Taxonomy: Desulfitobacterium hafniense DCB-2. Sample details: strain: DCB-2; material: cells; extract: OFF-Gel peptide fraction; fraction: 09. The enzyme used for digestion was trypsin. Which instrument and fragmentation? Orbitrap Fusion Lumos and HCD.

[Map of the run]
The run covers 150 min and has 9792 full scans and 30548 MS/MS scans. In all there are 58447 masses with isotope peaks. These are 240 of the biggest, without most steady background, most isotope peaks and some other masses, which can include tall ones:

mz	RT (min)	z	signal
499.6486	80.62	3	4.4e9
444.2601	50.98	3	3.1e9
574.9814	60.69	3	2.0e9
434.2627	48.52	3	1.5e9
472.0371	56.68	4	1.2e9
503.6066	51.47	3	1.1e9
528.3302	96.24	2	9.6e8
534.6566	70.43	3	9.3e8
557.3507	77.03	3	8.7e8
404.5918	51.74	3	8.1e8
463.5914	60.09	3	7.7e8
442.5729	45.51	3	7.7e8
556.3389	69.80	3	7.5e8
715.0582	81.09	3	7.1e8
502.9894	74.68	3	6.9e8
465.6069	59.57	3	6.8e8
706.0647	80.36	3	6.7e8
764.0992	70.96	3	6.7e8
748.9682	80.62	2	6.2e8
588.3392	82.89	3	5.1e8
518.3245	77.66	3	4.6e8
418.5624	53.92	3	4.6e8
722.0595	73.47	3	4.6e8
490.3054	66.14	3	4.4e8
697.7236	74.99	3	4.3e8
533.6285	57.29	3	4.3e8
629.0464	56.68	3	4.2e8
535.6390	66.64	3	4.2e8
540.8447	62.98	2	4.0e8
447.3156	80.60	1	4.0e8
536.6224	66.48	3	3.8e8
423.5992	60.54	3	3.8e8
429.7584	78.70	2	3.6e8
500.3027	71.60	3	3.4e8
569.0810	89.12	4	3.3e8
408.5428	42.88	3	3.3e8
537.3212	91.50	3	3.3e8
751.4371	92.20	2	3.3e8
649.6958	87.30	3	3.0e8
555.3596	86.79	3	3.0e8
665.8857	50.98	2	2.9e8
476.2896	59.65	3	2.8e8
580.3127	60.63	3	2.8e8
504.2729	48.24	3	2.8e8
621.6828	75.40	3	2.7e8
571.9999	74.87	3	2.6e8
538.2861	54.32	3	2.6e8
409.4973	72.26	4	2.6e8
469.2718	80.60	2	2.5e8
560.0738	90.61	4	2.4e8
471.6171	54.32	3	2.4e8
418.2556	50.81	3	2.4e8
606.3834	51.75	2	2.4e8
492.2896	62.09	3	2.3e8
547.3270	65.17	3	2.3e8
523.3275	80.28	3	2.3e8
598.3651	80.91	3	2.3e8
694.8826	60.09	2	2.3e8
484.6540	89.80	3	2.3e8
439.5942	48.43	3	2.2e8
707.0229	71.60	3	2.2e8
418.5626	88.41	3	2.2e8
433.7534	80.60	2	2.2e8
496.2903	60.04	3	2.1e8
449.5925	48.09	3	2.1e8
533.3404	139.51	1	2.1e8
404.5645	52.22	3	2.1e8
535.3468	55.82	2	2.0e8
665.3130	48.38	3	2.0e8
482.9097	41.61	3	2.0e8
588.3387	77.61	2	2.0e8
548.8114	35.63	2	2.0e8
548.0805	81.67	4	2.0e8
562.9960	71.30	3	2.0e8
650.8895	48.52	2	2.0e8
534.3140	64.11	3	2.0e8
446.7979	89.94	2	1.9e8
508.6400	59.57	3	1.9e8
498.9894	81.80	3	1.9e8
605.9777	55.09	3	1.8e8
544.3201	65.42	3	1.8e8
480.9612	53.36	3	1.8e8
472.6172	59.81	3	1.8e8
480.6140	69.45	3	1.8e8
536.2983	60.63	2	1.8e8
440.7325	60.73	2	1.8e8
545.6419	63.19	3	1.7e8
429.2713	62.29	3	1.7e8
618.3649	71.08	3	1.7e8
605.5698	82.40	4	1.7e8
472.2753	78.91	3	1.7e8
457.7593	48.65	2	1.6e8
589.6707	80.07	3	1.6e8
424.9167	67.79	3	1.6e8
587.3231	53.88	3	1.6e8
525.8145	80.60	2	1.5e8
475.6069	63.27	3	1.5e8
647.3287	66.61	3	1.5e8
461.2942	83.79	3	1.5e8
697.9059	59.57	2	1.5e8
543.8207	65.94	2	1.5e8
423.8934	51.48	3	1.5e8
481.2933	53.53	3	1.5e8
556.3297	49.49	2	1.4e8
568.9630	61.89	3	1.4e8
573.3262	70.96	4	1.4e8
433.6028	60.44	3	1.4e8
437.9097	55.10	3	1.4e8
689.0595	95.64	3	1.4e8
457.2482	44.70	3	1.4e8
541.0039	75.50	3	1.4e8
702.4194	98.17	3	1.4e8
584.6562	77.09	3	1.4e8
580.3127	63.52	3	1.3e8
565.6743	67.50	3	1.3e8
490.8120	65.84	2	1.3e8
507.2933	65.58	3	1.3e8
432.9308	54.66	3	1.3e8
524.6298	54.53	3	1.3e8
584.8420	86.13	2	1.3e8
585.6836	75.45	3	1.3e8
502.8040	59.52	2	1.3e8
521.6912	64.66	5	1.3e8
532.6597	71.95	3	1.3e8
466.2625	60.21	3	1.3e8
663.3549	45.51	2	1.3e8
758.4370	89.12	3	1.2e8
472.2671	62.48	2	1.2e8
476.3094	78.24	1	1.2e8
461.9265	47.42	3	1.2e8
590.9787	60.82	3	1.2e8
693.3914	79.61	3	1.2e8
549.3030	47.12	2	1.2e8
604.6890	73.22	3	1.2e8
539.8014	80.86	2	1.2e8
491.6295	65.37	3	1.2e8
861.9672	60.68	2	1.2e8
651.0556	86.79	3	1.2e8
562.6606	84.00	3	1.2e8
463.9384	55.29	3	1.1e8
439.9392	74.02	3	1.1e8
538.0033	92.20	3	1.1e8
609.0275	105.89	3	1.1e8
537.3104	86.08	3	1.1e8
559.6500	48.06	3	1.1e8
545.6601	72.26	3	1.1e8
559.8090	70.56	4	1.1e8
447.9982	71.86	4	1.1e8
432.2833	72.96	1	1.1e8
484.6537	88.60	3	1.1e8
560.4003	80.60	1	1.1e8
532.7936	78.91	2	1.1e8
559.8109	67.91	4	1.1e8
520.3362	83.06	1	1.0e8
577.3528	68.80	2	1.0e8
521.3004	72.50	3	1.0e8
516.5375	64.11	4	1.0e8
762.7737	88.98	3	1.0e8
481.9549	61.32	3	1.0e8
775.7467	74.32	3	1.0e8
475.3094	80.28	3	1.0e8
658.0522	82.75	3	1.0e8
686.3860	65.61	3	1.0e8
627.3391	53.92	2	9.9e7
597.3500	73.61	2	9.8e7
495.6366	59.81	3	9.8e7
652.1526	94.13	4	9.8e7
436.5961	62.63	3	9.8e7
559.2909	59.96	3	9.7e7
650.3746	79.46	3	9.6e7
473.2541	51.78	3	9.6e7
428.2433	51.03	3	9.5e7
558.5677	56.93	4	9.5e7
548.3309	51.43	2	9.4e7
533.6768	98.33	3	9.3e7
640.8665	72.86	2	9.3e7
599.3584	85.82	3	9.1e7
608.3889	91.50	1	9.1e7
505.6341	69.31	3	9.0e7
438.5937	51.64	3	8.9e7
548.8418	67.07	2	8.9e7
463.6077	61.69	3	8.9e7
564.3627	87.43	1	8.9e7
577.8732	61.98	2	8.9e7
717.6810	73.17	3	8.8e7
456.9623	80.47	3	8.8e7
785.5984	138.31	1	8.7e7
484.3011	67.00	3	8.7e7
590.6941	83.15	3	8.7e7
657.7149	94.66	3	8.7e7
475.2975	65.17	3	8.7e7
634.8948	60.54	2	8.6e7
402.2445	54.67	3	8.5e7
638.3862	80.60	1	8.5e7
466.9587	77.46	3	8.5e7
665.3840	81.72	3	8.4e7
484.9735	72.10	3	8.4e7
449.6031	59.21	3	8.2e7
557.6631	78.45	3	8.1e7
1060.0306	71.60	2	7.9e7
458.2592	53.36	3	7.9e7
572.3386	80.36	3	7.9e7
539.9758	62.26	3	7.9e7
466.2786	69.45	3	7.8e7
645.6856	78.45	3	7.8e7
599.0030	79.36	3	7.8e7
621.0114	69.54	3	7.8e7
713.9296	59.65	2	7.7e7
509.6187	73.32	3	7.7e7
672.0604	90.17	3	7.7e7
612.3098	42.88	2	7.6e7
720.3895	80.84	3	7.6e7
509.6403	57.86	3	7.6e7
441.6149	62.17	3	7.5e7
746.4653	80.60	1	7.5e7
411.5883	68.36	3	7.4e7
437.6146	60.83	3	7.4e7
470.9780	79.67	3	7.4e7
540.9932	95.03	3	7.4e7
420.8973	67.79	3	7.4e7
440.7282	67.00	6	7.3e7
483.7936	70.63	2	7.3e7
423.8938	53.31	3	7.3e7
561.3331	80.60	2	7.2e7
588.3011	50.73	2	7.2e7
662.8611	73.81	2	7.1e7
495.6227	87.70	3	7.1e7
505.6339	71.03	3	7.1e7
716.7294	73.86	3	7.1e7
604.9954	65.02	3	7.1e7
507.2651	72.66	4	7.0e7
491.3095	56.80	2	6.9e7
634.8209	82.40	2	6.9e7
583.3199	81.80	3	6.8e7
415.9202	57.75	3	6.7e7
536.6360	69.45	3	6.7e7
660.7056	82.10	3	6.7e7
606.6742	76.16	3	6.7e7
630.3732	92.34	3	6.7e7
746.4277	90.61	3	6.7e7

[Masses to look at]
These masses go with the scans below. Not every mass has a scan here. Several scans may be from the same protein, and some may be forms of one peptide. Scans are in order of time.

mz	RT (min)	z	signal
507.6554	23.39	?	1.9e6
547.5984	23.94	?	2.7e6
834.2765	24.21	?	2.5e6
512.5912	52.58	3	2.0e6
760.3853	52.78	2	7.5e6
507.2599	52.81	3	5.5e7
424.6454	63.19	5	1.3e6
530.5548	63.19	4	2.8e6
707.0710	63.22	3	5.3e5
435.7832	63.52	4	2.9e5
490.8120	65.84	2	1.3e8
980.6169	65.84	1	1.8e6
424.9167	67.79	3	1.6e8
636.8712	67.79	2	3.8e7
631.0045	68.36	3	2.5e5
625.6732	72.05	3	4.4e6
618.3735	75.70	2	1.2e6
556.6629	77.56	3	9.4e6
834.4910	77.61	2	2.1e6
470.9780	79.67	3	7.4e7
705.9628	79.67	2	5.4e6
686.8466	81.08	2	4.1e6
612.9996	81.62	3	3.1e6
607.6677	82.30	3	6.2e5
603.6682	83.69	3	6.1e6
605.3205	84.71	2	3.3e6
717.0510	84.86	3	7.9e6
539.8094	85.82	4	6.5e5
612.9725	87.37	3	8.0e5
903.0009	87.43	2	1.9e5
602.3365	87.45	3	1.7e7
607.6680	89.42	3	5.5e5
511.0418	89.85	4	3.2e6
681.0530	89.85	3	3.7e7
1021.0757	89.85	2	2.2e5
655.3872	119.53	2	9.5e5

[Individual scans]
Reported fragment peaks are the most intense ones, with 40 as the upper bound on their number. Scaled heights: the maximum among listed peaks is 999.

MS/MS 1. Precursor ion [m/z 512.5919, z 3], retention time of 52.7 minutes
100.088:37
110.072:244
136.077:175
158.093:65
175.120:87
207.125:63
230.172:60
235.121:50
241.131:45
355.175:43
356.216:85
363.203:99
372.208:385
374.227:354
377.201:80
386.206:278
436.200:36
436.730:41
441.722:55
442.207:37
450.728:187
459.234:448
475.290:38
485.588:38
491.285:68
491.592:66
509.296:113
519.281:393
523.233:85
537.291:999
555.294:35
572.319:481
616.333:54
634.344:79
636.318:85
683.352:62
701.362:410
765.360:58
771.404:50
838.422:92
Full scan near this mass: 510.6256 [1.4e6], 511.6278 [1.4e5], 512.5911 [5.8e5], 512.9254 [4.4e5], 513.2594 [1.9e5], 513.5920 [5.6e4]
Fragment matches: no ion series assigned
Assignment: unknown

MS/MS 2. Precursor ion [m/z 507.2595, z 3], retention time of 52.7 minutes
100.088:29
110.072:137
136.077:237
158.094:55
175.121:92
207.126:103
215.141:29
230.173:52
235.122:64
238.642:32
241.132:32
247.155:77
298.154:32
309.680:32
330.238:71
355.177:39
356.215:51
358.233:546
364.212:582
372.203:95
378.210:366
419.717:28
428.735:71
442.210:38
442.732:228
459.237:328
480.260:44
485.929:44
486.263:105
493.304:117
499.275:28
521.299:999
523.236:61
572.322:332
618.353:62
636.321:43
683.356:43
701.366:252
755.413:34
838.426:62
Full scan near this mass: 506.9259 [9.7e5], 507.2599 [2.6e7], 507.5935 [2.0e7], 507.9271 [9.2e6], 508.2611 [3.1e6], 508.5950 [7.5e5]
Fragment matches:
110.072	immonium H
136.077	immonium Y
158.094	y_1-NH3+
175.121	y_1+
207.126	PH-CO internal
230.173	tag ion
235.122	PH internal
330.238	a_1+
358.233	b_1+
372.203	y_4-CH4SO+
378.210	b_4++
442.732	b_5++
459.237	y_5-CH4SO+
485.929	parent-CH4SO+++
493.304	a_2+
499.275	b_6++
521.299	b_2+
523.236	y_5+
572.322	y_6-CH4SO+
618.353	b_3+
636.321	y_6+
701.366	y_7-CH4SO+
755.413	b_4+
838.426	y_8-CH4SO+
Assignment: [TMT6plex]-QYPHELSGGM[Oxidation]R
Certainty: confident
Source protein: Oligopeptide/dipeptide ABC transporter, ATPase subunit (Dhaf_3018, B8FZY0)

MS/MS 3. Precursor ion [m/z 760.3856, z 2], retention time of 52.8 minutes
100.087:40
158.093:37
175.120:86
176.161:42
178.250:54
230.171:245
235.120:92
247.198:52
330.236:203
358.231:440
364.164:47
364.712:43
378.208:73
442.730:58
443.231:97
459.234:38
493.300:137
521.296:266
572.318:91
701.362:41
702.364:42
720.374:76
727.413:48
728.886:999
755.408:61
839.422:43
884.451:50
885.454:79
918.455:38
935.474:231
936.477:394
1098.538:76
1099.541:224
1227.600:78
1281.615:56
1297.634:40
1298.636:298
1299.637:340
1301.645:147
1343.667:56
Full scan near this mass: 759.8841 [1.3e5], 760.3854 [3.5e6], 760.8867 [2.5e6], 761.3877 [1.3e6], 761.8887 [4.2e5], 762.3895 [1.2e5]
The same neutral mass as scan 2, in a different charge state and at about the same time. Recurring here: scan 2's b_1+, b_2+, b_4+, b_5++ and y_1+.
Fragment matches:
158.093	y_1-NH3+
175.120	y_1+
230.171	tag ion
330.236	a_1+
358.231	b_1+
364.164	PHE internal
442.730	b_5++
459.234	y_5-CH4SO+
493.300	a_2+
521.296	b_2+
572.318	y_6-CH4SO+
701.362	y_7-CH4SO+
727.413	a_4+
755.408	b_4+
884.451	b_5+
935.474	y_9-CH4SO+
1098.538	y_10-CH4SO+
Assignment: [TMT6plex]-QYPHELSGGM[Oxidation]R
Certainty: confident
Source protein: Oligopeptide/dipeptide ABC transporter, ATPase subunit (Dhaf_3018, B8FZY0)

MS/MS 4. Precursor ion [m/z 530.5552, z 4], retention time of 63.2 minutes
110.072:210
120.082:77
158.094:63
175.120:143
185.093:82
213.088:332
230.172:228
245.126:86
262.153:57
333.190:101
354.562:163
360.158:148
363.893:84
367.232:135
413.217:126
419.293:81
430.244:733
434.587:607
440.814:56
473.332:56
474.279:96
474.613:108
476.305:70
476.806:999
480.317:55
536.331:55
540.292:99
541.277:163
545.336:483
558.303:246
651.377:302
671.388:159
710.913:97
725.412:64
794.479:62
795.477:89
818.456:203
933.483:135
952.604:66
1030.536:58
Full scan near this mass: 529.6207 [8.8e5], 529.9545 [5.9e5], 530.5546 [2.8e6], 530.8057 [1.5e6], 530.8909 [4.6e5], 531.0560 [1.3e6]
Fragment matches:
110.072	immonium H
120.082	immonium F
158.094	y_1-NH3+
175.120	y_1+
185.093	PD-CO internal
213.088	PD internal
230.172	tag ion
245.126	y_2-NH3+
262.153	y_2+
333.190	y_3+
360.158	PDF internal
363.893	b_5+++
367.232	b_1+
413.217	y_4-NH3+
419.293	b_3++
430.244	y_4+
434.587	b_7+++
476.806	b_4++
480.317	b_2+
536.331	b_5-H2O++
540.292	y_5-H2O+
541.277	y_5-NH3+
545.336	b_5++
558.303	y_5+
651.377	b_7++
671.388	y_6+
818.456	y_7+
933.483	y_8+
952.604	b_4+
1030.536	y_9+
Assignment: [TMT6plex]-HIK[TMT6plex]DHPDFIQPASR
Certainty: confident
Source protein: Methionine--tRNA ligase (metG, B8FY31)

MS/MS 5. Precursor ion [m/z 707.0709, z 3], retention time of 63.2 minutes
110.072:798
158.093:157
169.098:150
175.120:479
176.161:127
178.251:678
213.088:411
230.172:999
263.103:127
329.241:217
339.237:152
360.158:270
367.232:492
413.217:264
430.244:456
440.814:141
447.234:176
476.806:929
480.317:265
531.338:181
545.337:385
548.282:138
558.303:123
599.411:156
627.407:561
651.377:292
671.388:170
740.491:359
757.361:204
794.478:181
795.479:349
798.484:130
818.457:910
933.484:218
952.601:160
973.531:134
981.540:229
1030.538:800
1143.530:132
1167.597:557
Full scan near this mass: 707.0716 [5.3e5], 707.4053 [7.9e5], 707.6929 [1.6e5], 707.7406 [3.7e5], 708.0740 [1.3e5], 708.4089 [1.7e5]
The same neutral mass as scan 4, in a different charge state and at about the same time. Shared peaks include scan 4's b_7++, y_1+, y_4+, y_5+, y_6+, y_7+, y_8+ and y_9+.
Fragment matches:
110.072	immonium H
158.093	y_1-NH3+
169.098	PA internal
175.120	y_1+
213.088	PD internal
230.172	tag ion
263.103	DF internal
339.237	a_1+
360.158	PDF internal
367.232	b_1+
413.217	y_4-NH3+
430.244	y_4+
476.806	b_4++
480.317	b_2+
545.337	b_5++
558.303	y_5+
651.377	b_7++
671.388	y_6+
818.457	y_7+
933.484	y_8+
952.601	b_4+
1030.538	y_9+
1167.597	y_10+
Assignment: [TMT6plex]-HIK[TMT6plex]DHPDFIQPASR
Certainty: confident
Source protein: Methionine--tRNA ligase (metG, B8FY31)

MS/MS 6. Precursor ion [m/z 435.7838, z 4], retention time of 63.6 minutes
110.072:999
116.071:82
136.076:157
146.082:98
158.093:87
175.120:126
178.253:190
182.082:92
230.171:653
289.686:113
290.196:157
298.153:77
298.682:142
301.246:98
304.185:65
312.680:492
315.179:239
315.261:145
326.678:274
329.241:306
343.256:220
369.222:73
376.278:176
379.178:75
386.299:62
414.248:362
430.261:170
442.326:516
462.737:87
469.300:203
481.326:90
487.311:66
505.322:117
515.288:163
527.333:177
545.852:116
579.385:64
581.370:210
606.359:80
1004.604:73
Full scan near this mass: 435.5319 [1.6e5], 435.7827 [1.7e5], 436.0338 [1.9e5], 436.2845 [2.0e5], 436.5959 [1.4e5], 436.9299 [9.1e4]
Fragment matches:
110.072	immonium H
230.171	tag ion
290.196	b_3++
301.246	a_1+
329.241	b_1+
376.278	y_1+
442.326	b_2+
481.326	y_4++
487.311	y_2-H2O+
505.322	y_2+
545.852	y_5++
579.385	b_3+
581.370	y_6++
Assignment: [TMT6plex]-VLHAEK[TMT6plex]VEK[TMT6plex]
Certainty: confident
Source protein: Methionine--tRNA ligase (metG, B8FY31)

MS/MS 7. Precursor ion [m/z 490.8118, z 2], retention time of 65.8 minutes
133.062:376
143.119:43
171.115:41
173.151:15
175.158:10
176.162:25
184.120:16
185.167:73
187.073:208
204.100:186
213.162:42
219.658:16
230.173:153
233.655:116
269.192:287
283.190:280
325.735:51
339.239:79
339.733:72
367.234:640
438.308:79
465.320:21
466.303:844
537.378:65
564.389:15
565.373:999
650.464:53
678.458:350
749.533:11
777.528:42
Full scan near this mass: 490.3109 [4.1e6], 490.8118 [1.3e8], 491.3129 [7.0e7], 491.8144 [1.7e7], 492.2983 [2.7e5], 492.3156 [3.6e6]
Fragment matches:
133.062	y_1+
143.119	VA-CO internal
171.115	VA internal
185.167	VI-CO internal
187.073	y_2-NH3+
204.100	y_2+
213.162	VI internal
230.173	tag ion
339.239	a_1+
339.733	b_4++
367.234	b_1+
438.308	a_2+
466.303	b_2+
537.378	a_3+
565.373	b_3+
650.464	a_4+
678.458	b_4+
749.533	a_5+
777.528	b_5+
Assignment: [TMT6plex]-HVVIVAN
Certainty: confident
Source protein: Methionine--tRNA ligase (metG, B8FY31)

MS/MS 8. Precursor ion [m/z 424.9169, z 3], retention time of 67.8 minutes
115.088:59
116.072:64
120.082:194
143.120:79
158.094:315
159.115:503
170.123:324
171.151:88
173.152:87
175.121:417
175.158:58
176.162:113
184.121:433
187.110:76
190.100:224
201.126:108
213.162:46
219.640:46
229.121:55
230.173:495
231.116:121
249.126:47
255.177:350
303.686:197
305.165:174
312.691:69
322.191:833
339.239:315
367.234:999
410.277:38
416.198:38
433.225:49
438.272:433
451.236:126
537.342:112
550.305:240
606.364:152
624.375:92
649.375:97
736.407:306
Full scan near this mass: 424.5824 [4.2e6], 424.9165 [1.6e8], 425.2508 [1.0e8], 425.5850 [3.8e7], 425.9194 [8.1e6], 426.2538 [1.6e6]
Fragment matches:
120.082	immonium F
158.094	y_1-NH3+
159.115	VS-CO internal
175.121	y_1+
184.121	b_1++
187.110	VS internal
201.126	VE-CO internal
219.640	b_2++
229.121	VE internal
230.173	tag ion
303.686	b_4-H2O++
305.165	y_2-NH3+
312.691	b_4++
322.191	y_2+
339.239	a_1+
367.234	b_1+
410.277	a_2+
433.225	y_3-H2O+
438.272	b_2+
451.236	y_3+
537.342	b_3+
550.305	y_4+
606.364	b_4-H2O+
624.375	b_4+
649.375	y_5+
736.407	y_6+
Assignment: [TMT6plex]-HAVSVVEFR
Certainty: confident
Source protein: Isoleucine--tRNA ligase (ileS, B8FT35)

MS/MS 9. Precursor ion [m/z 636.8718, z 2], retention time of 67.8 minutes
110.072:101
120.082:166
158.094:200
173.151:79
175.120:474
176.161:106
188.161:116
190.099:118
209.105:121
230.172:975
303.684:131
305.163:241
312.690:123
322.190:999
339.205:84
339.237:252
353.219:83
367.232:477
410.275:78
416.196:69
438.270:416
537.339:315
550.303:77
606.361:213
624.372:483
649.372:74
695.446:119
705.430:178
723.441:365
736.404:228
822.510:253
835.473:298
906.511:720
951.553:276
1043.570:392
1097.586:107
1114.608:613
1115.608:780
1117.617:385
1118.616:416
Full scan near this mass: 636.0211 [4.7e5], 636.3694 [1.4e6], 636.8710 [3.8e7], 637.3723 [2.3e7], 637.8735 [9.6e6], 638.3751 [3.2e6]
Same neutral mass as scan 8, in a different charge state and at about the same time. Shared peaks include scan 8's b_3+, b_4+, b_4++, y_1+, y_2+, y_4+, y_5+ and y_6+.
Fragment matches:
110.072	immonium H
120.082	immonium F
158.094	y_1-NH3+
175.120	y_1+
230.172	tag ion
303.684	b_4-H2O++
305.163	y_2-NH3+
312.690	b_4++
322.190	y_2+
339.237	a_1+
353.219	b_5-H2O++
367.232	b_1+
410.275	a_2+
438.270	b_2+
537.339	b_3+
550.303	y_4+
606.361	b_4-H2O+
624.372	b_4+
649.372	y_5+
695.446	a_5+
705.430	b_5-H2O+
723.441	b_5+
736.404	y_6+
822.510	b_6+
835.473	y_7+
906.511	y_8+
951.553	b_7+
Assignment: [TMT6plex]-HAVSVVEFR
Certainty: confident
Source protein: Isoleucine--tRNA ligase (ileS, B8FT35)

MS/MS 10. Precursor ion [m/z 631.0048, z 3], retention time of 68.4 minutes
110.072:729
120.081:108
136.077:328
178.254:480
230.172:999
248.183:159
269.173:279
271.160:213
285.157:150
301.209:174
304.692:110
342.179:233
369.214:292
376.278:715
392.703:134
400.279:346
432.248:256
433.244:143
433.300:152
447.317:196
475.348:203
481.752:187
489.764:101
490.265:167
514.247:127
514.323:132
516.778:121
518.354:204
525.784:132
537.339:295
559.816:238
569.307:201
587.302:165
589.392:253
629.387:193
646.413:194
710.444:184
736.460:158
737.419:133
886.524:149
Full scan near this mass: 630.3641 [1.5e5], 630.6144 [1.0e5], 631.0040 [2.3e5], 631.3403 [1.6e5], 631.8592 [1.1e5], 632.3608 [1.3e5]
Fragment matches:
110.072	immonium H
120.081	immonium F
230.172	tag ion
285.157	b_2++
342.179	b_3++
376.278	y_1+
392.703	b_4++
432.248	b_1+
475.348	y_2+
514.247	b_6++
569.307	b_2+
589.392	y_3+
736.460	y_4+
Assignment: [TMT6plex]-W[Oxidation]HNTNEQFNVK[TMT6plex]
Certainty: probable
Source protein: SnoaL-like domain-containing protein (Dhaf_1132, B8FZW8)

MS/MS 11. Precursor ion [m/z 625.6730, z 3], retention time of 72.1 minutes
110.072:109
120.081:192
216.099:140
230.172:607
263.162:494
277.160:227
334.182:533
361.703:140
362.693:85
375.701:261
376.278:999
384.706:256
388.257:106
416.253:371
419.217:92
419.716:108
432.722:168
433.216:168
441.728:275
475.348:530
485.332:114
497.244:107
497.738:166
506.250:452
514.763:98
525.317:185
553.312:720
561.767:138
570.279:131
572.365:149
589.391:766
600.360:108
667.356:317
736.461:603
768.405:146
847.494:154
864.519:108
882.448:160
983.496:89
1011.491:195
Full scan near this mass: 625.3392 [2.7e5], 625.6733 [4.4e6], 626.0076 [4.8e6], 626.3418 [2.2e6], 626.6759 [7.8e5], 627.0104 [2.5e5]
Relative to scan 10, this peptide measures about 16.00 Da lighter. The peaks in common include that scan's y_1+, y_2+, y_3+ and y_4+. Moved by the same mass, divided by the ion's charge: that scan's b_1+ to 416.253, b_2+ to 553.312, b_2++ to 277.160, b_3++ to 334.182, b_4++ to 384.706.
Fragment matches:
110.072	immonium H
120.081	immonium F
216.099	NT internal
230.172	tag ion
277.160	b_2++
334.182	b_3++
375.701	b_4-H2O++
376.278	y_1+
384.706	b_4++
388.257	a_1+
416.253	b_1+
432.722	b_5-H2O++
433.216	b_5-NH3++
441.728	b_5++
475.348	y_2+
497.244	b_6-H2O++
497.738	b_6-NH3++
506.250	b_6++
525.317	a_2+
553.312	b_2+
561.767	b_7-NH3++
570.279	b_7++
572.365	y_3-NH3+
589.391	y_3+
667.356	b_3+
736.461	y_4+
768.405	b_4+
847.494	y_5-NH3+
864.519	y_5+
882.448	b_5+
983.496	a_6+
1011.491	b_6+
Assignment: [TMT6plex]-WHNTNEQFNVK[TMT6plex]
Certainty: confident
Source protein: SnoaL-like domain-containing protein (Dhaf_1132, B8FZW8)

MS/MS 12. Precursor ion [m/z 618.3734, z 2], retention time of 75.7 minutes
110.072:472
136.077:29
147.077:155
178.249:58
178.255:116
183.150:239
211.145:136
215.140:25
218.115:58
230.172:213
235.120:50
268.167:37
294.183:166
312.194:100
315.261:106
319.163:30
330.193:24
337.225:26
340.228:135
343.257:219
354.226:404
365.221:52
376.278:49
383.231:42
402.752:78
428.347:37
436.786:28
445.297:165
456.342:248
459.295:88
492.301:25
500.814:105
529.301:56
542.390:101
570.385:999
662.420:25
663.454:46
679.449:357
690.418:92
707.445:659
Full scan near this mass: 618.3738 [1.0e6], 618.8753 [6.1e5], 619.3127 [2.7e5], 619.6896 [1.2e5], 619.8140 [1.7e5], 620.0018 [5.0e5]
Fragment matches:
110.072	immonium H
147.077	y_1+
183.150	PL-CO internal
211.145	PL internal
215.140	LT internal
218.115	y_2+
230.172	tag ion
235.120	HP internal
294.183	PLT-H2O internal
312.194	PLT internal
315.261	a_1+
319.163	y_3+
343.257	b_1+
354.226	b_4++
383.231	PLTA internal
402.752	b_5++
428.347	a_2+
456.342	b_2+
459.295	b_6++
500.814	b_7-H2O++
529.301	y_5+
542.390	a_3+
570.385	b_3+
679.449	a_4+
690.418	b_4-NH3+
707.445	b_4+
Assignment: [TMT6plex]-LINHPLTAQ
Certainty: confident
Source protein: Isoleucine--tRNA ligase (ileS, B8FT35)

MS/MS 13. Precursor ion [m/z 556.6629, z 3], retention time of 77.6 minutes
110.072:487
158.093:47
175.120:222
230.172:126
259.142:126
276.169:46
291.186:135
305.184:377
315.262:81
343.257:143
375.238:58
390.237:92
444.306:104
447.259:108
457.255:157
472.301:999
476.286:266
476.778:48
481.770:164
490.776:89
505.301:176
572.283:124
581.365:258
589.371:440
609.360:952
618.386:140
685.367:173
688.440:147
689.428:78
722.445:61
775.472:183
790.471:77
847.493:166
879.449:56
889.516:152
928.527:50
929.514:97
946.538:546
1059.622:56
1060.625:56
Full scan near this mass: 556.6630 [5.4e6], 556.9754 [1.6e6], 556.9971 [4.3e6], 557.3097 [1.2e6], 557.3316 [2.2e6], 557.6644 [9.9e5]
Fragment matches:
110.072	immonium H
158.093	y_1-NH3+
175.120	y_1+
230.172	tag ion
259.142	y_2-NH3+
276.169	y_2+
305.184	b_3++
315.262	a_1+
343.257	b_1+
375.238	y_3+
390.237	b_5++
444.306	a_2+
447.259	b_6++
472.301	b_2+
476.286	y_4+
481.770	b_7-H2O++
490.776	b_7++
581.365	a_3+
589.371	y_5+
609.360	b_3+
688.440	y_6+
722.445	b_4+
775.472	y_7+
889.516	y_8+
928.527	y_9-H2O+
929.514	y_9-NH3+
946.538	y_9+
1059.622	y_10+
1060.625	y_10+ M+1
Assignment: [TMT6plex]-IEHIGNSVITVTR
Certainty: confident
Source protein: SnoaL-like domain-containing protein (Dhaf_1132, B8FZW8)

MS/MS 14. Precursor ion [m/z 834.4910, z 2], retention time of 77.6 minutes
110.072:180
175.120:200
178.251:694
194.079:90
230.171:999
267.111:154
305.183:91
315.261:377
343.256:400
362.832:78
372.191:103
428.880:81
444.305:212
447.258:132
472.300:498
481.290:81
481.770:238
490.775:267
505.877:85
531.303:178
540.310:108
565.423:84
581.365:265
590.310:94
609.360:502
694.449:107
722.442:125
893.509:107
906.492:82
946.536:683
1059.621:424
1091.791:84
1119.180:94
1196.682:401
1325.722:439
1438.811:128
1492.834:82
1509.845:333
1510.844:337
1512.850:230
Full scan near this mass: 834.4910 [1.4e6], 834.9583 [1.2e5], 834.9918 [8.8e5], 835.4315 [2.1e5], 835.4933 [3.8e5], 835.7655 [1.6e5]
Same neutral mass as scan 13, in a different charge state and at about the same time. Recurring here: that scan's b_2+, b_3+, b_4+, b_6++, b_7++, y_1+, y_9+ and y_10+.
Fragment matches:
110.072	immonium H
175.120	y_1+
230.171	tag ion
267.111	EH internal
315.261	a_1+
343.256	b_1+
372.191	IGNS internal
444.305	a_2+
447.258	b_6++
472.300	b_2+
481.770	b_7-H2O++
490.775	b_7++
531.303	b_8-H2O++
540.310	b_8++
581.365	a_3+
609.360	b_3+
694.449	a_4+
722.442	b_4+
893.509	b_6+
946.536	y_9+
1059.621	y_10+
1196.682	y_11+
1325.722	y_12+
Assignment: [TMT6plex]-IEHIGNSVITVTR
Certainty: confident
Source protein: SnoaL-like domain-containing protein (Dhaf_1132, B8FZW8)

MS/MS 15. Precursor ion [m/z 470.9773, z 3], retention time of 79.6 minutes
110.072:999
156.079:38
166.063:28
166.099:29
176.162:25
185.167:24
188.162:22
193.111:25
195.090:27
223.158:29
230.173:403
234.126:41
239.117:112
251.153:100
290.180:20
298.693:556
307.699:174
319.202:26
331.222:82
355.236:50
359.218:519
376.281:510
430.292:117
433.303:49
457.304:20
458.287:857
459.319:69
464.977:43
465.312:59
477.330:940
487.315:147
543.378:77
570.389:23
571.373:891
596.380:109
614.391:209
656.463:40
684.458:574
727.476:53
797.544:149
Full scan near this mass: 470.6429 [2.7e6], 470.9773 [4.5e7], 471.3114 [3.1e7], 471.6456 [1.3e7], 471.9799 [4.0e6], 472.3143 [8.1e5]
Fragment matches:
110.072	immonium H
223.158	LH-CO internal
230.173	tag ion
239.117	HT internal
251.153	LH internal
298.693	y_3-H2O++
307.699	y_3++
331.222	a_1+
355.236	y_4-H2O++
359.218	b_1+
376.281	y_1+
430.292	a_2+
458.287	b_2+
459.319	y_2-H2O+
464.977	parent-H2O+++
465.312	parent-H2O+++ M+1
477.330	y_2+
543.378	a_3+
571.373	b_3+
596.380	y_3-H2O+
614.391	y_3+
656.463	a_4+
684.458	b_4+
727.476	y_4+
797.544	b_5+
Assignment: [TMT6plex]-EVILLHTK[TMT6plex]
Certainty: confident
Source protein: Oligopeptide/dipeptide ABC transporter, ATPase subunit (Dhaf_3018, B8FZY0)

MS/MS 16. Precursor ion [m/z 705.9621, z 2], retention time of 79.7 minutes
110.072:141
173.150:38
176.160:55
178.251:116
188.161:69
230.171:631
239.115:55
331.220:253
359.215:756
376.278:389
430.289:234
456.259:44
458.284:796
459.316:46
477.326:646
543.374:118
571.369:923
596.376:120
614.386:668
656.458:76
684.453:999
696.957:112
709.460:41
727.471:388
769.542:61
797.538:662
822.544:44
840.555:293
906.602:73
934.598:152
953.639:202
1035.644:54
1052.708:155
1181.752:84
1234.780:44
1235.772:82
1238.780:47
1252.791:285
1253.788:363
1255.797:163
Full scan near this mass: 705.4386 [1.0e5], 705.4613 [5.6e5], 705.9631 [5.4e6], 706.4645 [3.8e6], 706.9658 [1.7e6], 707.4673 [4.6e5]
The same neutral mass as scan 15, in a different charge state and at about the same time. The peaks in common include scan 15's b_2+, b_3+, b_4+, b_5+, y_1+, y_2+, y_3+ and y_4+.
Fragment matches:
110.072	immonium H
230.171	tag ion
239.115	HT internal
331.220	a_1+
359.215	b_1+
376.278	y_1+
430.289	a_2+
458.284	b_2+
459.316	y_2-H2O+
477.326	y_2+
543.374	a_3+
571.369	b_3+
596.376	y_3-H2O+
614.386	y_3+
656.458	a_4+
684.453	b_4+
696.957	parent-H2O++
709.460	y_4-H2O+
727.471	y_4+
769.542	a_5+
797.538	b_5+
822.544	y_5-H2O+
840.555	y_5+
906.602	a_6+
934.598	b_6+
953.639	y_6+
1035.644	b_7+
1052.708	y_7+
Assignment: [TMT6plex]-EVILLHTK[TMT6plex]
Certainty: confident
Source protein: Oligopeptide/dipeptide ABC transporter, ATPase subunit (Dhaf_3018, B8FZY0)

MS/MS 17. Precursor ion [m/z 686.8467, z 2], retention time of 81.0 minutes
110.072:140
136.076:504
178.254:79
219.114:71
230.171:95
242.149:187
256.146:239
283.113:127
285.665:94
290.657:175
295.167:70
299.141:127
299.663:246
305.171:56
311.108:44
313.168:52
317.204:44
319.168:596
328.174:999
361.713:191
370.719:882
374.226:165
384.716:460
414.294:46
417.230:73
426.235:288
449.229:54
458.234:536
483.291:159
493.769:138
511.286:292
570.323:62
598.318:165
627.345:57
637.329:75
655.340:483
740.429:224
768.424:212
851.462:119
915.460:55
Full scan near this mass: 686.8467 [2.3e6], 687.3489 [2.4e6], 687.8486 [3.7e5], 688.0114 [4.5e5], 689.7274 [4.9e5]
Fragment matches:
110.072	immonium H
136.076	immonium Y
230.171	tag ion
283.113	M[Oxidation]Y-CO internal
295.167	y_2+
311.108	M[Oxidation]Y internal
317.204	b_1+
319.168	b_5-H2O++
328.174	b_5++
374.226	b_2+
384.716	b_6++
449.229	b_7-H2O++
458.234	y_3+
483.291	a_3+
511.286	b_3+
570.323	a_4+
598.318	b_4+
627.345	a_5+
637.329	b_5-H2O+
655.340	b_5+
740.429	a_6+
768.424	b_6+
851.462	b_7-CH4SO+
915.460	b_7+
Assignment: [TMT6plex]-SGHSGIM[Oxidation]YYI
Certainty: confident
Source protein: Transcriptional regulator, BadM/Rrf2 family (Dhaf_1145, B8G0Y9)

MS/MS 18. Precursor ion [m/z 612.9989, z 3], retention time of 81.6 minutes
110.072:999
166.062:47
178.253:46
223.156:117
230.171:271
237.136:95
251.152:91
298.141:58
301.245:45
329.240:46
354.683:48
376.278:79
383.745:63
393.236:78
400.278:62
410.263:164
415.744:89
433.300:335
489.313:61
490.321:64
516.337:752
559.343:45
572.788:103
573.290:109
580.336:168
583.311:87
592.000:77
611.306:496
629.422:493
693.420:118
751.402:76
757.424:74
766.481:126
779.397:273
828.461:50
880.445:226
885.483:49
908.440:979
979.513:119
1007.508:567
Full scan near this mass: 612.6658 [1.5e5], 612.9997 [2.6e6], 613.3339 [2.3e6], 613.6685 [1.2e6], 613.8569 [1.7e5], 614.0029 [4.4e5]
Fragment matches:
110.072	immonium H
223.156	HL-CO internal
230.171	tag ion
237.136	VH internal
251.152	HL internal
298.141	PAE internal
376.278	y_1+
383.745	y_5-CH4SO++
393.236	b_1+
415.744	y_5++
433.300	y_2+
516.337	y_3-CH4SO+
572.788	b_7++
573.290	b_7++ M+1
580.336	y_3+
583.311	a_2+
611.306	b_2+
629.422	y_4-CH4SO+
693.420	y_4+
751.402	a_4+
766.481	y_5-CH4SO+
779.397	b_4+
880.445	a_5+
908.440	b_5+
979.513	a_6+
1007.508	b_6+
Assignment: [TMT6plex]-YW[Dioxidation]PAEVHLM[Oxidation]GK[TMT6plex]
Certainty: probable
Source protein: Methionine--tRNA ligase (metG, B8FY31)

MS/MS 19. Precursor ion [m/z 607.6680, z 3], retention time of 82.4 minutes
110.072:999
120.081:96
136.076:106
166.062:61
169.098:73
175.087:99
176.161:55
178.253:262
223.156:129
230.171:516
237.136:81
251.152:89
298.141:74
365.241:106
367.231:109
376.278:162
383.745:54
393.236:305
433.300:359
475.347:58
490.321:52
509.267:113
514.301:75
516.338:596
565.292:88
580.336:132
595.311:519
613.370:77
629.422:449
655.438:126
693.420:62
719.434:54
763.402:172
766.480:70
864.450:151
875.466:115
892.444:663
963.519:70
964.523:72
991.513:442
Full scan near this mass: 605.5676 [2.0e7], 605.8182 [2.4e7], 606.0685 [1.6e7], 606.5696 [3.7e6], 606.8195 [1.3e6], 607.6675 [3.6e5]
Against scan 18, the neutral mass is about 15.99 Da lighter. The peaks in common include scan 18's b_1+, y_1+, y_2+, y_3+ and y_4+. Moved by the same mass: that scan's b_2+ to 595.311, b_4+ to 763.402, b_5+ to 892.444, b_6+ to 991.513.
Fragment matches:
110.072	immonium H
136.076	immonium Y
169.098	PA internal
223.156	HL-CO internal
230.171	tag ion
237.136	VH internal
251.152	HL internal
298.141	PAE internal
365.241	a_1+
376.278	y_1+
393.236	b_1+
433.300	y_2+
516.338	y_3-CH4SO+
580.336	y_3+
595.311	b_2+
629.422	y_4-CH4SO+
693.420	y_4+
763.402	b_4+
766.480	y_5-CH4SO+
864.450	a_5+
892.444	b_5+
963.519	a_6+
964.523	a_6+ M+1
991.513	b_6+
Assignment: [TMT6plex]-YW[Oxidation]PAEVHLM[Oxidation]GK[TMT6plex]
Certainty: probable
Source protein: Methionine--tRNA ligase (metG, B8FY31)

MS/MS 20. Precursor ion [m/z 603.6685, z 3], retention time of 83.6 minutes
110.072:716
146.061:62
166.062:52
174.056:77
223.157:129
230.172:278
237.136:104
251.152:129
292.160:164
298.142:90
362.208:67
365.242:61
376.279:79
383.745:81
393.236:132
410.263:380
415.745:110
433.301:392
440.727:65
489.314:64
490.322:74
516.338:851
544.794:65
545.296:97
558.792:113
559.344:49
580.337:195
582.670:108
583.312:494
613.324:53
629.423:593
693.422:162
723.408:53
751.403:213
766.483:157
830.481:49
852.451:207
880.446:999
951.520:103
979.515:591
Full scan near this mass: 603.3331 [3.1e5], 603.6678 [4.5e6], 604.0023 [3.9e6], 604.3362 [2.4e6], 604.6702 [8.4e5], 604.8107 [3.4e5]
Compared with scan 19, this peptide measures about 12.00 Da lighter. The peaks in common include scan 19's b_1+, y_1+, y_2+, y_3+ and y_4+. Moved by the same mass: that scan's b_2+ to 583.312, b_4+ to 751.403, b_5+ to 880.446, b_6+ to 979.515.
Fragment matches:
110.072	immonium H
223.157	HL-CO internal
230.172	tag ion
237.136	VH internal
251.152	HL internal
298.142	PAE internal
365.242	a_1+
376.279	y_1+
383.745	y_5-CH4SO++
393.236	b_1+
415.745	y_5++
433.301	y_2+
516.338	y_3-CH4SO+
558.792	b_7++
580.337	y_3+
583.312	b_2+
629.423	y_4-CH4SO+
693.422	y_4+
723.408	a_4+
751.403	b_4+
766.483	y_5-CH4SO+
830.481	y_5+
852.451	a_5+
880.446	b_5+
951.520	a_6+
979.515	b_6+
Assignment: [TMT6plex]-YW[Trp->Kynurenin]PAEVHLM[Oxidation]GK[TMT6plex]
Certainty: probable
Source protein: Methionine--tRNA ligase (metG, B8FY31)

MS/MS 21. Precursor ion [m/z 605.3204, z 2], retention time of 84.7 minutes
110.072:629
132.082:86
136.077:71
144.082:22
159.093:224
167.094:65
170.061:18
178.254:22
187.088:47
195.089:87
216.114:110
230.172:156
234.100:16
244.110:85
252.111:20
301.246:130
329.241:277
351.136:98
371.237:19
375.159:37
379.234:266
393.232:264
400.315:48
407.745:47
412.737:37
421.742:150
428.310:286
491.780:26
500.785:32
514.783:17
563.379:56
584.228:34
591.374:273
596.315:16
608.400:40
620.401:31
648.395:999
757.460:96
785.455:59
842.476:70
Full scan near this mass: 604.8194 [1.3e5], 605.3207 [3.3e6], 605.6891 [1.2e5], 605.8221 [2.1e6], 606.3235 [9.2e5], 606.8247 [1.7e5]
Fragment matches:
110.072	immonium H
136.077	immonium Y
159.093	immonium W
167.094	GH-CO internal
195.089	GH internal
216.114	GW-CO internal
230.172	tag ion
244.110	GW internal
252.111	GHG internal
301.246	a_1+
329.241	b_1+
393.232	b_5++
400.315	a_2+
412.737	b_6-H2O++
421.742	b_6++
428.310	b_2+
514.783	b_7++
563.379	a_3+
591.374	b_3+
596.315	parent-H2O++
620.401	a_4+
648.395	b_4+
757.460	a_5+
785.455	b_5+
842.476	b_6+
Assignment: [TMT6plex]-VVYGHGWY
Certainty: confident
Source protein: Methionine--tRNA ligase (metG, B8FY31)

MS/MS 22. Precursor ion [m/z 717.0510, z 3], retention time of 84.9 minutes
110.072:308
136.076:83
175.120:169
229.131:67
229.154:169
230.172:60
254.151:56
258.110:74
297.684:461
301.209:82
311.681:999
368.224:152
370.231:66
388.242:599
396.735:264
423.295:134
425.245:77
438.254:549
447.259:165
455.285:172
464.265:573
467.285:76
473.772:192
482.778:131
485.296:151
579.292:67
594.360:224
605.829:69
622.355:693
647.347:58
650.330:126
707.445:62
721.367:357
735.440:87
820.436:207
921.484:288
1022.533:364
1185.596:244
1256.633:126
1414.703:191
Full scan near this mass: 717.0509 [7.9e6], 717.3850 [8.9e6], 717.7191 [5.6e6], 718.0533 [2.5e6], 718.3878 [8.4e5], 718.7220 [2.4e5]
Fragment matches:
110.072	immonium H
136.076	immonium Y
175.120	y_1+
229.131	y_2-NH3+
230.172	tag ion
258.110	AAD internal
301.209	b_1+
311.681	b_4++
368.224	b_5++
370.231	b_2-H2O+
388.242	b_2+
396.735	b_6++
438.254	b_7-H2O++
447.259	b_7++
464.265	y_4+
467.285	b_3-H2O+
473.772	b_8-H2O++
482.778	b_8++
485.296	b_3+
579.292	y_5+
594.360	a_4+
605.829	b_10-H2O++
622.355	b_4+
650.330	y_6+
707.445	a_5+
721.367	y_7+
735.440	b_5+
820.436	y_8+
921.484	y_9+
1022.533	y_10+
1185.596	y_11+
1256.633	y_12+
1414.703	y_14+
Assignment: [TMT6plex]-ASPHIGTAYTTVAADAFAR
Certainty: confident
Source protein: Methionine--tRNA ligase (metG, B8FY31)

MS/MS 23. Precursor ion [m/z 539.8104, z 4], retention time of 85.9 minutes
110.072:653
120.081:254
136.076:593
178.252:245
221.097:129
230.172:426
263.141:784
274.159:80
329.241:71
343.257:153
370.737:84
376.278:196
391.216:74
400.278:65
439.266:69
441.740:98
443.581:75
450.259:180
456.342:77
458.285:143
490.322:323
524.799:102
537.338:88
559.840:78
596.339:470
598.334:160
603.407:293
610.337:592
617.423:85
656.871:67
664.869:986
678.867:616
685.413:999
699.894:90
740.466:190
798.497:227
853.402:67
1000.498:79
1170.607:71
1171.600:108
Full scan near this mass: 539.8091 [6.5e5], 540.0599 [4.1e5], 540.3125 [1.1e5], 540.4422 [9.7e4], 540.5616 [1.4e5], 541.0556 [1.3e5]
Fragment matches:
110.072	immonium H
120.081	immonium F
136.076	immonium Y
230.172	tag ion
343.257	b_1+
370.737	y_4++
376.278	y_1+
439.266	y_5++
456.342	b_2+
490.322	y_2+
524.799	y_7++
598.334	y_8++
603.407	y_3+
685.413	b_5+
740.466	y_4+
798.497	b_6+
Assignment: [TMT6plex]-LIGGDLYFNGHHINK[TMT6plex]
Certainty: confident
Source protein: Oligopeptide/dipeptide ABC transporter, ATPase subunit (Dhaf_3018, B8FZY0)

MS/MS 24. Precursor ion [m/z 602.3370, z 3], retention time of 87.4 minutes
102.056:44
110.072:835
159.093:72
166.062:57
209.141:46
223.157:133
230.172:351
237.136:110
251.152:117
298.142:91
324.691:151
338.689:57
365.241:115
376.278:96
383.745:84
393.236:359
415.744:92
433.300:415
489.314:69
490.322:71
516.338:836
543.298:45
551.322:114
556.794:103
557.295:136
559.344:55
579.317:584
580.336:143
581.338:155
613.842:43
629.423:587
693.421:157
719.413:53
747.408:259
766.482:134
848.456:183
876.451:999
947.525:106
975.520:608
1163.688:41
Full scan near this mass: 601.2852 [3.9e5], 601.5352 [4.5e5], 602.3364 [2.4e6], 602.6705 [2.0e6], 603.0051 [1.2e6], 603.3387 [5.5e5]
Compared with scan 19, the neutral mass is about 15.99 Da lighter. Shared peaks include scan 19's b_1+, y_1+, y_2+, y_3+ and y_4+. Shifted by that mass: that scan's b_2+ to 579.317, b_4+ to 747.408, b_5+ to 876.451, b_6+ to 975.520.
Fragment matches:
102.056	immonium E
110.072	immonium H
159.093	immonium W
209.141	VH-CO internal
223.157	HL-CO internal
230.172	tag ion
237.136	VH internal
251.152	HL internal
298.142	PAE internal
365.241	a_1+
376.278	y_1+
383.745	y_5-CH4SO++
393.236	b_1+
415.744	y_5++
433.300	y_2+
516.338	y_3-CH4SO+
551.322	a_2+
556.794	b_7++
557.295	b_7++ M+1
579.317	b_2+
580.336	y_3+
613.842	y_9++
629.423	y_4-CH4SO+
693.421	y_4+
719.413	a_4+
747.408	b_4+
766.482	y_5-CH4SO+
848.456	a_5+
876.451	b_5+
947.525	a_6+
975.520	b_6+
Assignment: [TMT6plex]-YWPAEVHLM[Oxidation]GK[TMT6plex]
Certainty: confident
Source protein: Methionine--tRNA ligase (metG, B8FY31)

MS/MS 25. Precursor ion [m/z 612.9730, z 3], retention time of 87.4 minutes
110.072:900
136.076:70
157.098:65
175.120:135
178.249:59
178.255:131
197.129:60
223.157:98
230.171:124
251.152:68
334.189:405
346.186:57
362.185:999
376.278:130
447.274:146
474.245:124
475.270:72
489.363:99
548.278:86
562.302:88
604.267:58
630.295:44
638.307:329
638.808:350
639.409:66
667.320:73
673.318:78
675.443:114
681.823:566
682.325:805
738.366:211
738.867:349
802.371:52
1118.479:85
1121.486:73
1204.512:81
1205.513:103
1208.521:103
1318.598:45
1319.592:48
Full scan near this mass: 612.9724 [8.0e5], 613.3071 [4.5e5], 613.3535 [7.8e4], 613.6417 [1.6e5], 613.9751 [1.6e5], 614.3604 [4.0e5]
Fragment matches: no ion series assigned
Assignment: none found

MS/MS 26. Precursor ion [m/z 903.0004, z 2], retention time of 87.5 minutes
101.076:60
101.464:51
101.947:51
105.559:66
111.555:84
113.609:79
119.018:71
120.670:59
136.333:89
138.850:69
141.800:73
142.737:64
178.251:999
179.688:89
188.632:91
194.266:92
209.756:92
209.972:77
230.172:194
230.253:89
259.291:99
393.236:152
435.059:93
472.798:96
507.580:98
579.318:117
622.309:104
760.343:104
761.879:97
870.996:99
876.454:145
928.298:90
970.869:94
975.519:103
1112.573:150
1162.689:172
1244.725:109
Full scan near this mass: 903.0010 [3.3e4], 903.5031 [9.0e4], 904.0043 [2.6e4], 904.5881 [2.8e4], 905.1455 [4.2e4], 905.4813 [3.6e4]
Same neutral mass as scan 24, at another charge and at about the same time. The peaks in common include that scan's b_1+, b_2+, b_5+ and b_6+.
Fragment matches:
230.172	tag ion
393.236	b_1+
579.318	b_2+
870.996	parent-CH4SO++
876.454	b_5+
975.519	b_6+
1112.573	b_7+
1162.689	y_9-CH4SO+
Assignment: [TMT6plex]-YWPAEVHLM[Oxidation]GK[TMT6plex]
Certainty: probable
Source protein: Methionine--tRNA ligase (metG, B8FY31)

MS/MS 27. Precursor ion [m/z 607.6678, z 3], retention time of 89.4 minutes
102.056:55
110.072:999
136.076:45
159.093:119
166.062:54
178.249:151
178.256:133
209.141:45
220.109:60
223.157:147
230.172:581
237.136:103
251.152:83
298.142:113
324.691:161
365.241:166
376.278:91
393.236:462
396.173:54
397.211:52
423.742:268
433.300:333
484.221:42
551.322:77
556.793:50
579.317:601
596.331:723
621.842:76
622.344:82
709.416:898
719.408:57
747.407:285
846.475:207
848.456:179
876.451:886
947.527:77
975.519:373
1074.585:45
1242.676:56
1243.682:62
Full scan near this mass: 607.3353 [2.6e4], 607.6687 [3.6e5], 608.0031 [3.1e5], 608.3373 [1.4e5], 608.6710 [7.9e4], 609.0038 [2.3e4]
Relative to scan 18, this peptide measures about 15.99 Da lighter. The peaks in common include scan 18's b_1+, y_1+ and y_2+.
Fragment matches:
102.056	immonium E
110.072	immonium H
136.076	immonium Y
159.093	immonium W
209.141	VH-CO internal
223.157	HL-CO internal
230.172	tag ion
237.136	VH internal
251.152	HL internal
298.142	PAE internal
365.241	a_1+
376.278	y_1+
393.236	b_1+
397.211	PAEV internal
423.742	y_5++
433.300	y_2+
484.221	WPAE internal
551.322	a_2+
556.793	b_7++
579.317	b_2+
596.331	y_3+
621.842	y_9++
622.344	y_9++ M+1
709.416	y_4+
719.408	a_4+
747.407	b_4+
846.475	y_5+
848.456	a_5+
876.451	b_5+
947.527	a_6+
975.519	b_6+
1074.585	y_7+
1242.676	y_9+
1243.682	y_9+ M+1
Assignment: [TMT6plex]-YWPAEVHLM[Dioxidation]GK[TMT6plex]
Certainty: probable
Source protein: Methionine--tRNA ligase (metG, B8FY31)

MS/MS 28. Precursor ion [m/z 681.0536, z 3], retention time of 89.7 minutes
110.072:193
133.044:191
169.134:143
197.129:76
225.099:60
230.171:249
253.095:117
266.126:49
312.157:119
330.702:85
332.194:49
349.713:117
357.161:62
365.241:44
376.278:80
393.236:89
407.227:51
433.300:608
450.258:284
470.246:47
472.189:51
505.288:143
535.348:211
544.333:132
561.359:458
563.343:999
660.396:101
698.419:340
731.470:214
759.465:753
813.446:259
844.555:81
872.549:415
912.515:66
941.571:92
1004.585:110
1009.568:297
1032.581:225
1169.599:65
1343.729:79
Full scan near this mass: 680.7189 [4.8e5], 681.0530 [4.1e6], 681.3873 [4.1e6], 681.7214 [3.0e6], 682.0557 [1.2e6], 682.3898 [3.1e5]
Fragment matches:
110.072	immonium H
133.044	immonium C(cam)
169.134	PV-CO internal
197.129	PV internal
225.099	DH-CO internal
230.171	tag ion
253.095	DH internal
266.126	HQ internal
312.157	PVD internal
349.713	y_4++
357.161	C[Carbamidomethyl]PV internal
365.241	a_1+
376.278	y_1+
393.236	b_1+
407.227	y_5++
433.300	y_2+
450.258	b_2+
470.246	PVLC[Carbamidomethyl] internal
472.189	C[Carbamidomethyl]PVD internal
505.288	y_7++
535.348	a_3+
544.333	y_3-NH3+
561.359	y_3+
563.343	b_3+
660.396	b_4+
698.419	y_4+
731.470	a_5+
759.465	b_5+
813.446	y_5+
844.555	a_6+
872.549	b_6+
912.515	y_6+
1004.585	a_7+
1009.568	y_7+
1032.581	b_7+
1169.599	y_8+
1343.729	b_10+
Assignment: [TMT6plex]-YGLPVLC[Carbamidomethyl]PVDHQGK[TMT6plex]
Certainty: confident
Source protein: Isoleucine--tRNA ligase (ileS, B8FT35)

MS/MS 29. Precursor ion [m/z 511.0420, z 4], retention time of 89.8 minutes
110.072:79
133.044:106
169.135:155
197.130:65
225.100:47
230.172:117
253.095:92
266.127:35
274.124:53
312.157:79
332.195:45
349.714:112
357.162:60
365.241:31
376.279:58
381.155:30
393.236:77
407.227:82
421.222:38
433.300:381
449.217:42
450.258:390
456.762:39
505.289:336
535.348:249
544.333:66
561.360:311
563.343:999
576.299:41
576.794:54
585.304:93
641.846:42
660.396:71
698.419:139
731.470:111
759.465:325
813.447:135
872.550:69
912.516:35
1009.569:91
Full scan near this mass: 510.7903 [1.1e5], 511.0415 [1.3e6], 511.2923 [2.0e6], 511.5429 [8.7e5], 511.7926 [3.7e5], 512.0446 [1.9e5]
Same neutral mass as scan 28, in a different charge state and at about the same time. Recurring here: that scan's y_3+, y_4+, y_4++, y_5+, y_5++, y_6+, y_7+ and y_7++.
Fragment matches:
110.072	immonium H
133.044	immonium C(cam)
169.135	PV-CO internal
197.130	PV internal
225.100	DH-CO internal
230.172	tag ion
253.095	DH internal
266.127	HQ internal
274.124	LC[Carbamidomethyl] internal
312.157	PVD internal
349.714	y_4++
357.162	C[Carbamidomethyl]PV internal
365.241	a_1+
376.279	y_1+
381.155	DHQ internal
393.236	b_1+
407.227	y_5++
433.300	y_2+
449.217	PVDH internal
450.258	b_2+
456.762	y_6++
505.289	y_7++
535.348	a_3+
544.333	y_3-NH3+
561.360	y_3+
563.343	b_3+
576.299	y_8-H2O++
576.794	y_8-NH3++
585.304	y_8++
641.846	y_9++
660.396	b_4+
698.419	y_4+
731.470	a_5+
759.465	b_5+
813.447	y_5+
872.550	b_6+
912.516	y_6+
1009.569	y_7+
Assignment: [TMT6plex]-YGLPVLC[Carbamidomethyl]PVDHQGK[TMT6plex]
Certainty: confident
Source protein: Isoleucine--tRNA ligase (ileS, B8FT35)

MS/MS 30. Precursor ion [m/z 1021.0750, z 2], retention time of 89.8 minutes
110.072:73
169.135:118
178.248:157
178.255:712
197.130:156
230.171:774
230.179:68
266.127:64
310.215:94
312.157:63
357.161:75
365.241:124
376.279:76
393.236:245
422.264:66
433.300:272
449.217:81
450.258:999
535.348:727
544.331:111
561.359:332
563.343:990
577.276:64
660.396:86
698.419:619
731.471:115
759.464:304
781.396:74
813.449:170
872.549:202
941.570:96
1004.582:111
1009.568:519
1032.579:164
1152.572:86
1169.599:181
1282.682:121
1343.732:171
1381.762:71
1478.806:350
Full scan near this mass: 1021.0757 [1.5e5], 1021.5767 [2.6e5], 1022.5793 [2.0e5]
The same neutral mass as scan 29, in a different charge state and at about the same time. Shared peaks include that scan's b_5+, b_6+, y_1+, y_2+, y_3+, y_4+, y_5+ and y_7+.
Fragment matches:
110.072	immonium H
169.135	PV-CO internal
197.130	PV internal
230.171	tag ion
266.127	HQ internal
310.215	LPV internal
312.157	PVD internal
357.161	C[Carbamidomethyl]PV internal
365.241	a_1+
376.279	y_1+
393.236	b_1+
422.264	a_2+
433.300	y_2+
449.217	PVDH internal
450.258	b_2+
535.348	a_3+
544.331	y_3-NH3+
561.359	y_3+
563.343	b_3+
577.276	PVDHQ internal
660.396	b_4+
698.419	y_4+
731.471	a_5+
759.464	b_5+
813.449	y_5+
872.549	b_6+
1004.582	a_7+
1009.568	y_7+
1032.579	b_7+
1152.572	y_8-NH3+
1169.599	y_8+
1282.682	y_9+
1343.732	b_10+
1381.762	y_10+
1478.806	y_11+
Assignment: [TMT6plex]-YGLPVLC[Carbamidomethyl]PVDHQGK[TMT6plex]
Certainty: confident
Source protein: Isoleucine--tRNA ligase (ileS, B8FT35)

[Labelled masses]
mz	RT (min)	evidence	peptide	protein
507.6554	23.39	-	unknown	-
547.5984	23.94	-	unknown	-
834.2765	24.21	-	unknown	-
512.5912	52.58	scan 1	unknown	-
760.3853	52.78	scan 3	[TMT6plex]-QYPHELSGGM[Oxidation]R	Oligopeptide/dipeptide ABC transporter, ATPase subunit (B8FZY0)
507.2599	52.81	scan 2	[TMT6plex]-QYPHELSGGM[Oxidation]R	Oligopeptide/dipeptide ABC transporter, ATPase subunit (B8FZY0)
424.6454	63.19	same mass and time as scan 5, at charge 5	[TMT6plex]-HIK[TMT6plex]DHPDFIQPASR	metG
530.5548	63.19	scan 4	[TMT6plex]-HIK[TMT6plex]DHPDFIQPASR	metG
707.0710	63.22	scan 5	[TMT6plex]-HIK[TMT6plex]DHPDFIQPASR	metG
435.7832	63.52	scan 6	[TMT6plex]-VLHAEK[TMT6plex]VEK[TMT6plex]	metG
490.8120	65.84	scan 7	[TMT6plex]-HVVIVAN	metG
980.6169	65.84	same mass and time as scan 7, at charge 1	[TMT6plex]-HVVIVAN	metG
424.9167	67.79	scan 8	[TMT6plex]-HAVSVVEFR	ileS
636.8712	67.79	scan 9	[TMT6plex]-HAVSVVEFR	ileS
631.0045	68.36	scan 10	[TMT6plex]-W[Oxidation]HNTNEQFNVK[TMT6plex]	SnoaL-like domain-containing protein (B8FZW8)
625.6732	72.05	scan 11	[TMT6plex]-WHNTNEQFNVK[TMT6plex]	SnoaL-like domain-containing protein (B8FZW8)
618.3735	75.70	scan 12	[TMT6plex]-LINHPLTAQ	ileS
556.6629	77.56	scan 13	[TMT6plex]-IEHIGNSVITVTR	SnoaL-like domain-containing protein (B8FZW8)
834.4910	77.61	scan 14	[TMT6plex]-IEHIGNSVITVTR	SnoaL-like domain-containing protein (B8FZW8)
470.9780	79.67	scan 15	[TMT6plex]-EVILLHTK[TMT6plex]	Oligopeptide/dipeptide ABC transporter, ATPase subunit (B8FZY0)
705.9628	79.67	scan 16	[TMT6plex]-EVILLHTK[TMT6plex]	Oligopeptide/dipeptide ABC transporter, ATPase subunit (B8FZY0)
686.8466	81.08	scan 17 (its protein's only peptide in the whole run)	[TMT6plex]-SGHSGIM[Oxidation]YYI	Transcriptional regulator, BadM/Rrf2 family (B8G0Y9) (rests on one peptide)
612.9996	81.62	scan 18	[TMT6plex]-YW[Dioxidation]PAEVHLM[Oxidation]GK[TMT6plex]	metG
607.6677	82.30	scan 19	[TMT6plex]-YW[Oxidation]PAEVHLM[Oxidation]GK[TMT6plex]	metG
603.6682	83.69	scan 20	[TMT6plex]-YW[Trp->Kynurenin]PAEVHLM[Oxidation]GK[TMT6plex]	metG
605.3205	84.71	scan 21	[TMT6plex]-VVYGHGWY	metG
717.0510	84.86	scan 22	[TMT6plex]-ASPHIGTAYTTVAADAFAR	metG
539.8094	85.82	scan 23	[TMT6plex]-LIGGDLYFNGHHINK[TMT6plex]	Oligopeptide/dipeptide ABC transporter, ATPase subunit (B8FZY0)
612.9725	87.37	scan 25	unknown	-
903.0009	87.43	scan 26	[TMT6plex]-YWPAEVHLM[Oxidation]GK[TMT6plex]	metG
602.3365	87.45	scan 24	[TMT6plex]-YWPAEVHLM[Oxidation]GK[TMT6plex]	metG
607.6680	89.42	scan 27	[TMT6plex]-YWPAEVHLM[Dioxidation]GK[TMT6plex]	metG
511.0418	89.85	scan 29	[TMT6plex]-YGLPVLC[Carbamidomethyl]PVDHQGK[TMT6plex]	ileS
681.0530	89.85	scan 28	[TMT6plex]-YGLPVLC[Carbamidomethyl]PVDHQGK[TMT6plex]	ileS
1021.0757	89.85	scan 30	[TMT6plex]-YGLPVLC[Carbamidomethyl]PVDHQGK[TMT6plex]	ileS
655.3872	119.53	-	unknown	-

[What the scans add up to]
- Scans 2, 3, 15, 16 and 23: 3 peptides of Oligopeptide/dipeptide ABC transporter, ATPase subunit (Dhaf_3018, B8FZY0). These scans cover residues 65-79, 116-123 and 151-161 of its 335 residues.
- Scans 4, 5, 6, 7, 18, 19, 20, 21, 22, 24, 26 and 27: 6 peptides of Methionine--tRNA ligase (metG, B8FY31). These scans cover residues 14-32, 173-186, 247-257, 281-288, 558-566 and 601-607 of its 647 residues.
- Scans 8, 9, 12, 28, 29 and 30: 3 peptides of Isoleucine--tRNA ligase (ileS, B8FT35). These scans cover residues 114-122, 340-353 and 822-830 of its 922 residues.
- Scans 10, 11, 13 and 14: 2 peptides of SnoaL-like domain-containing protein (Dhaf_1132, B8FZW8). These scans cover residues 34-44 and 64-76 of its 124 residues.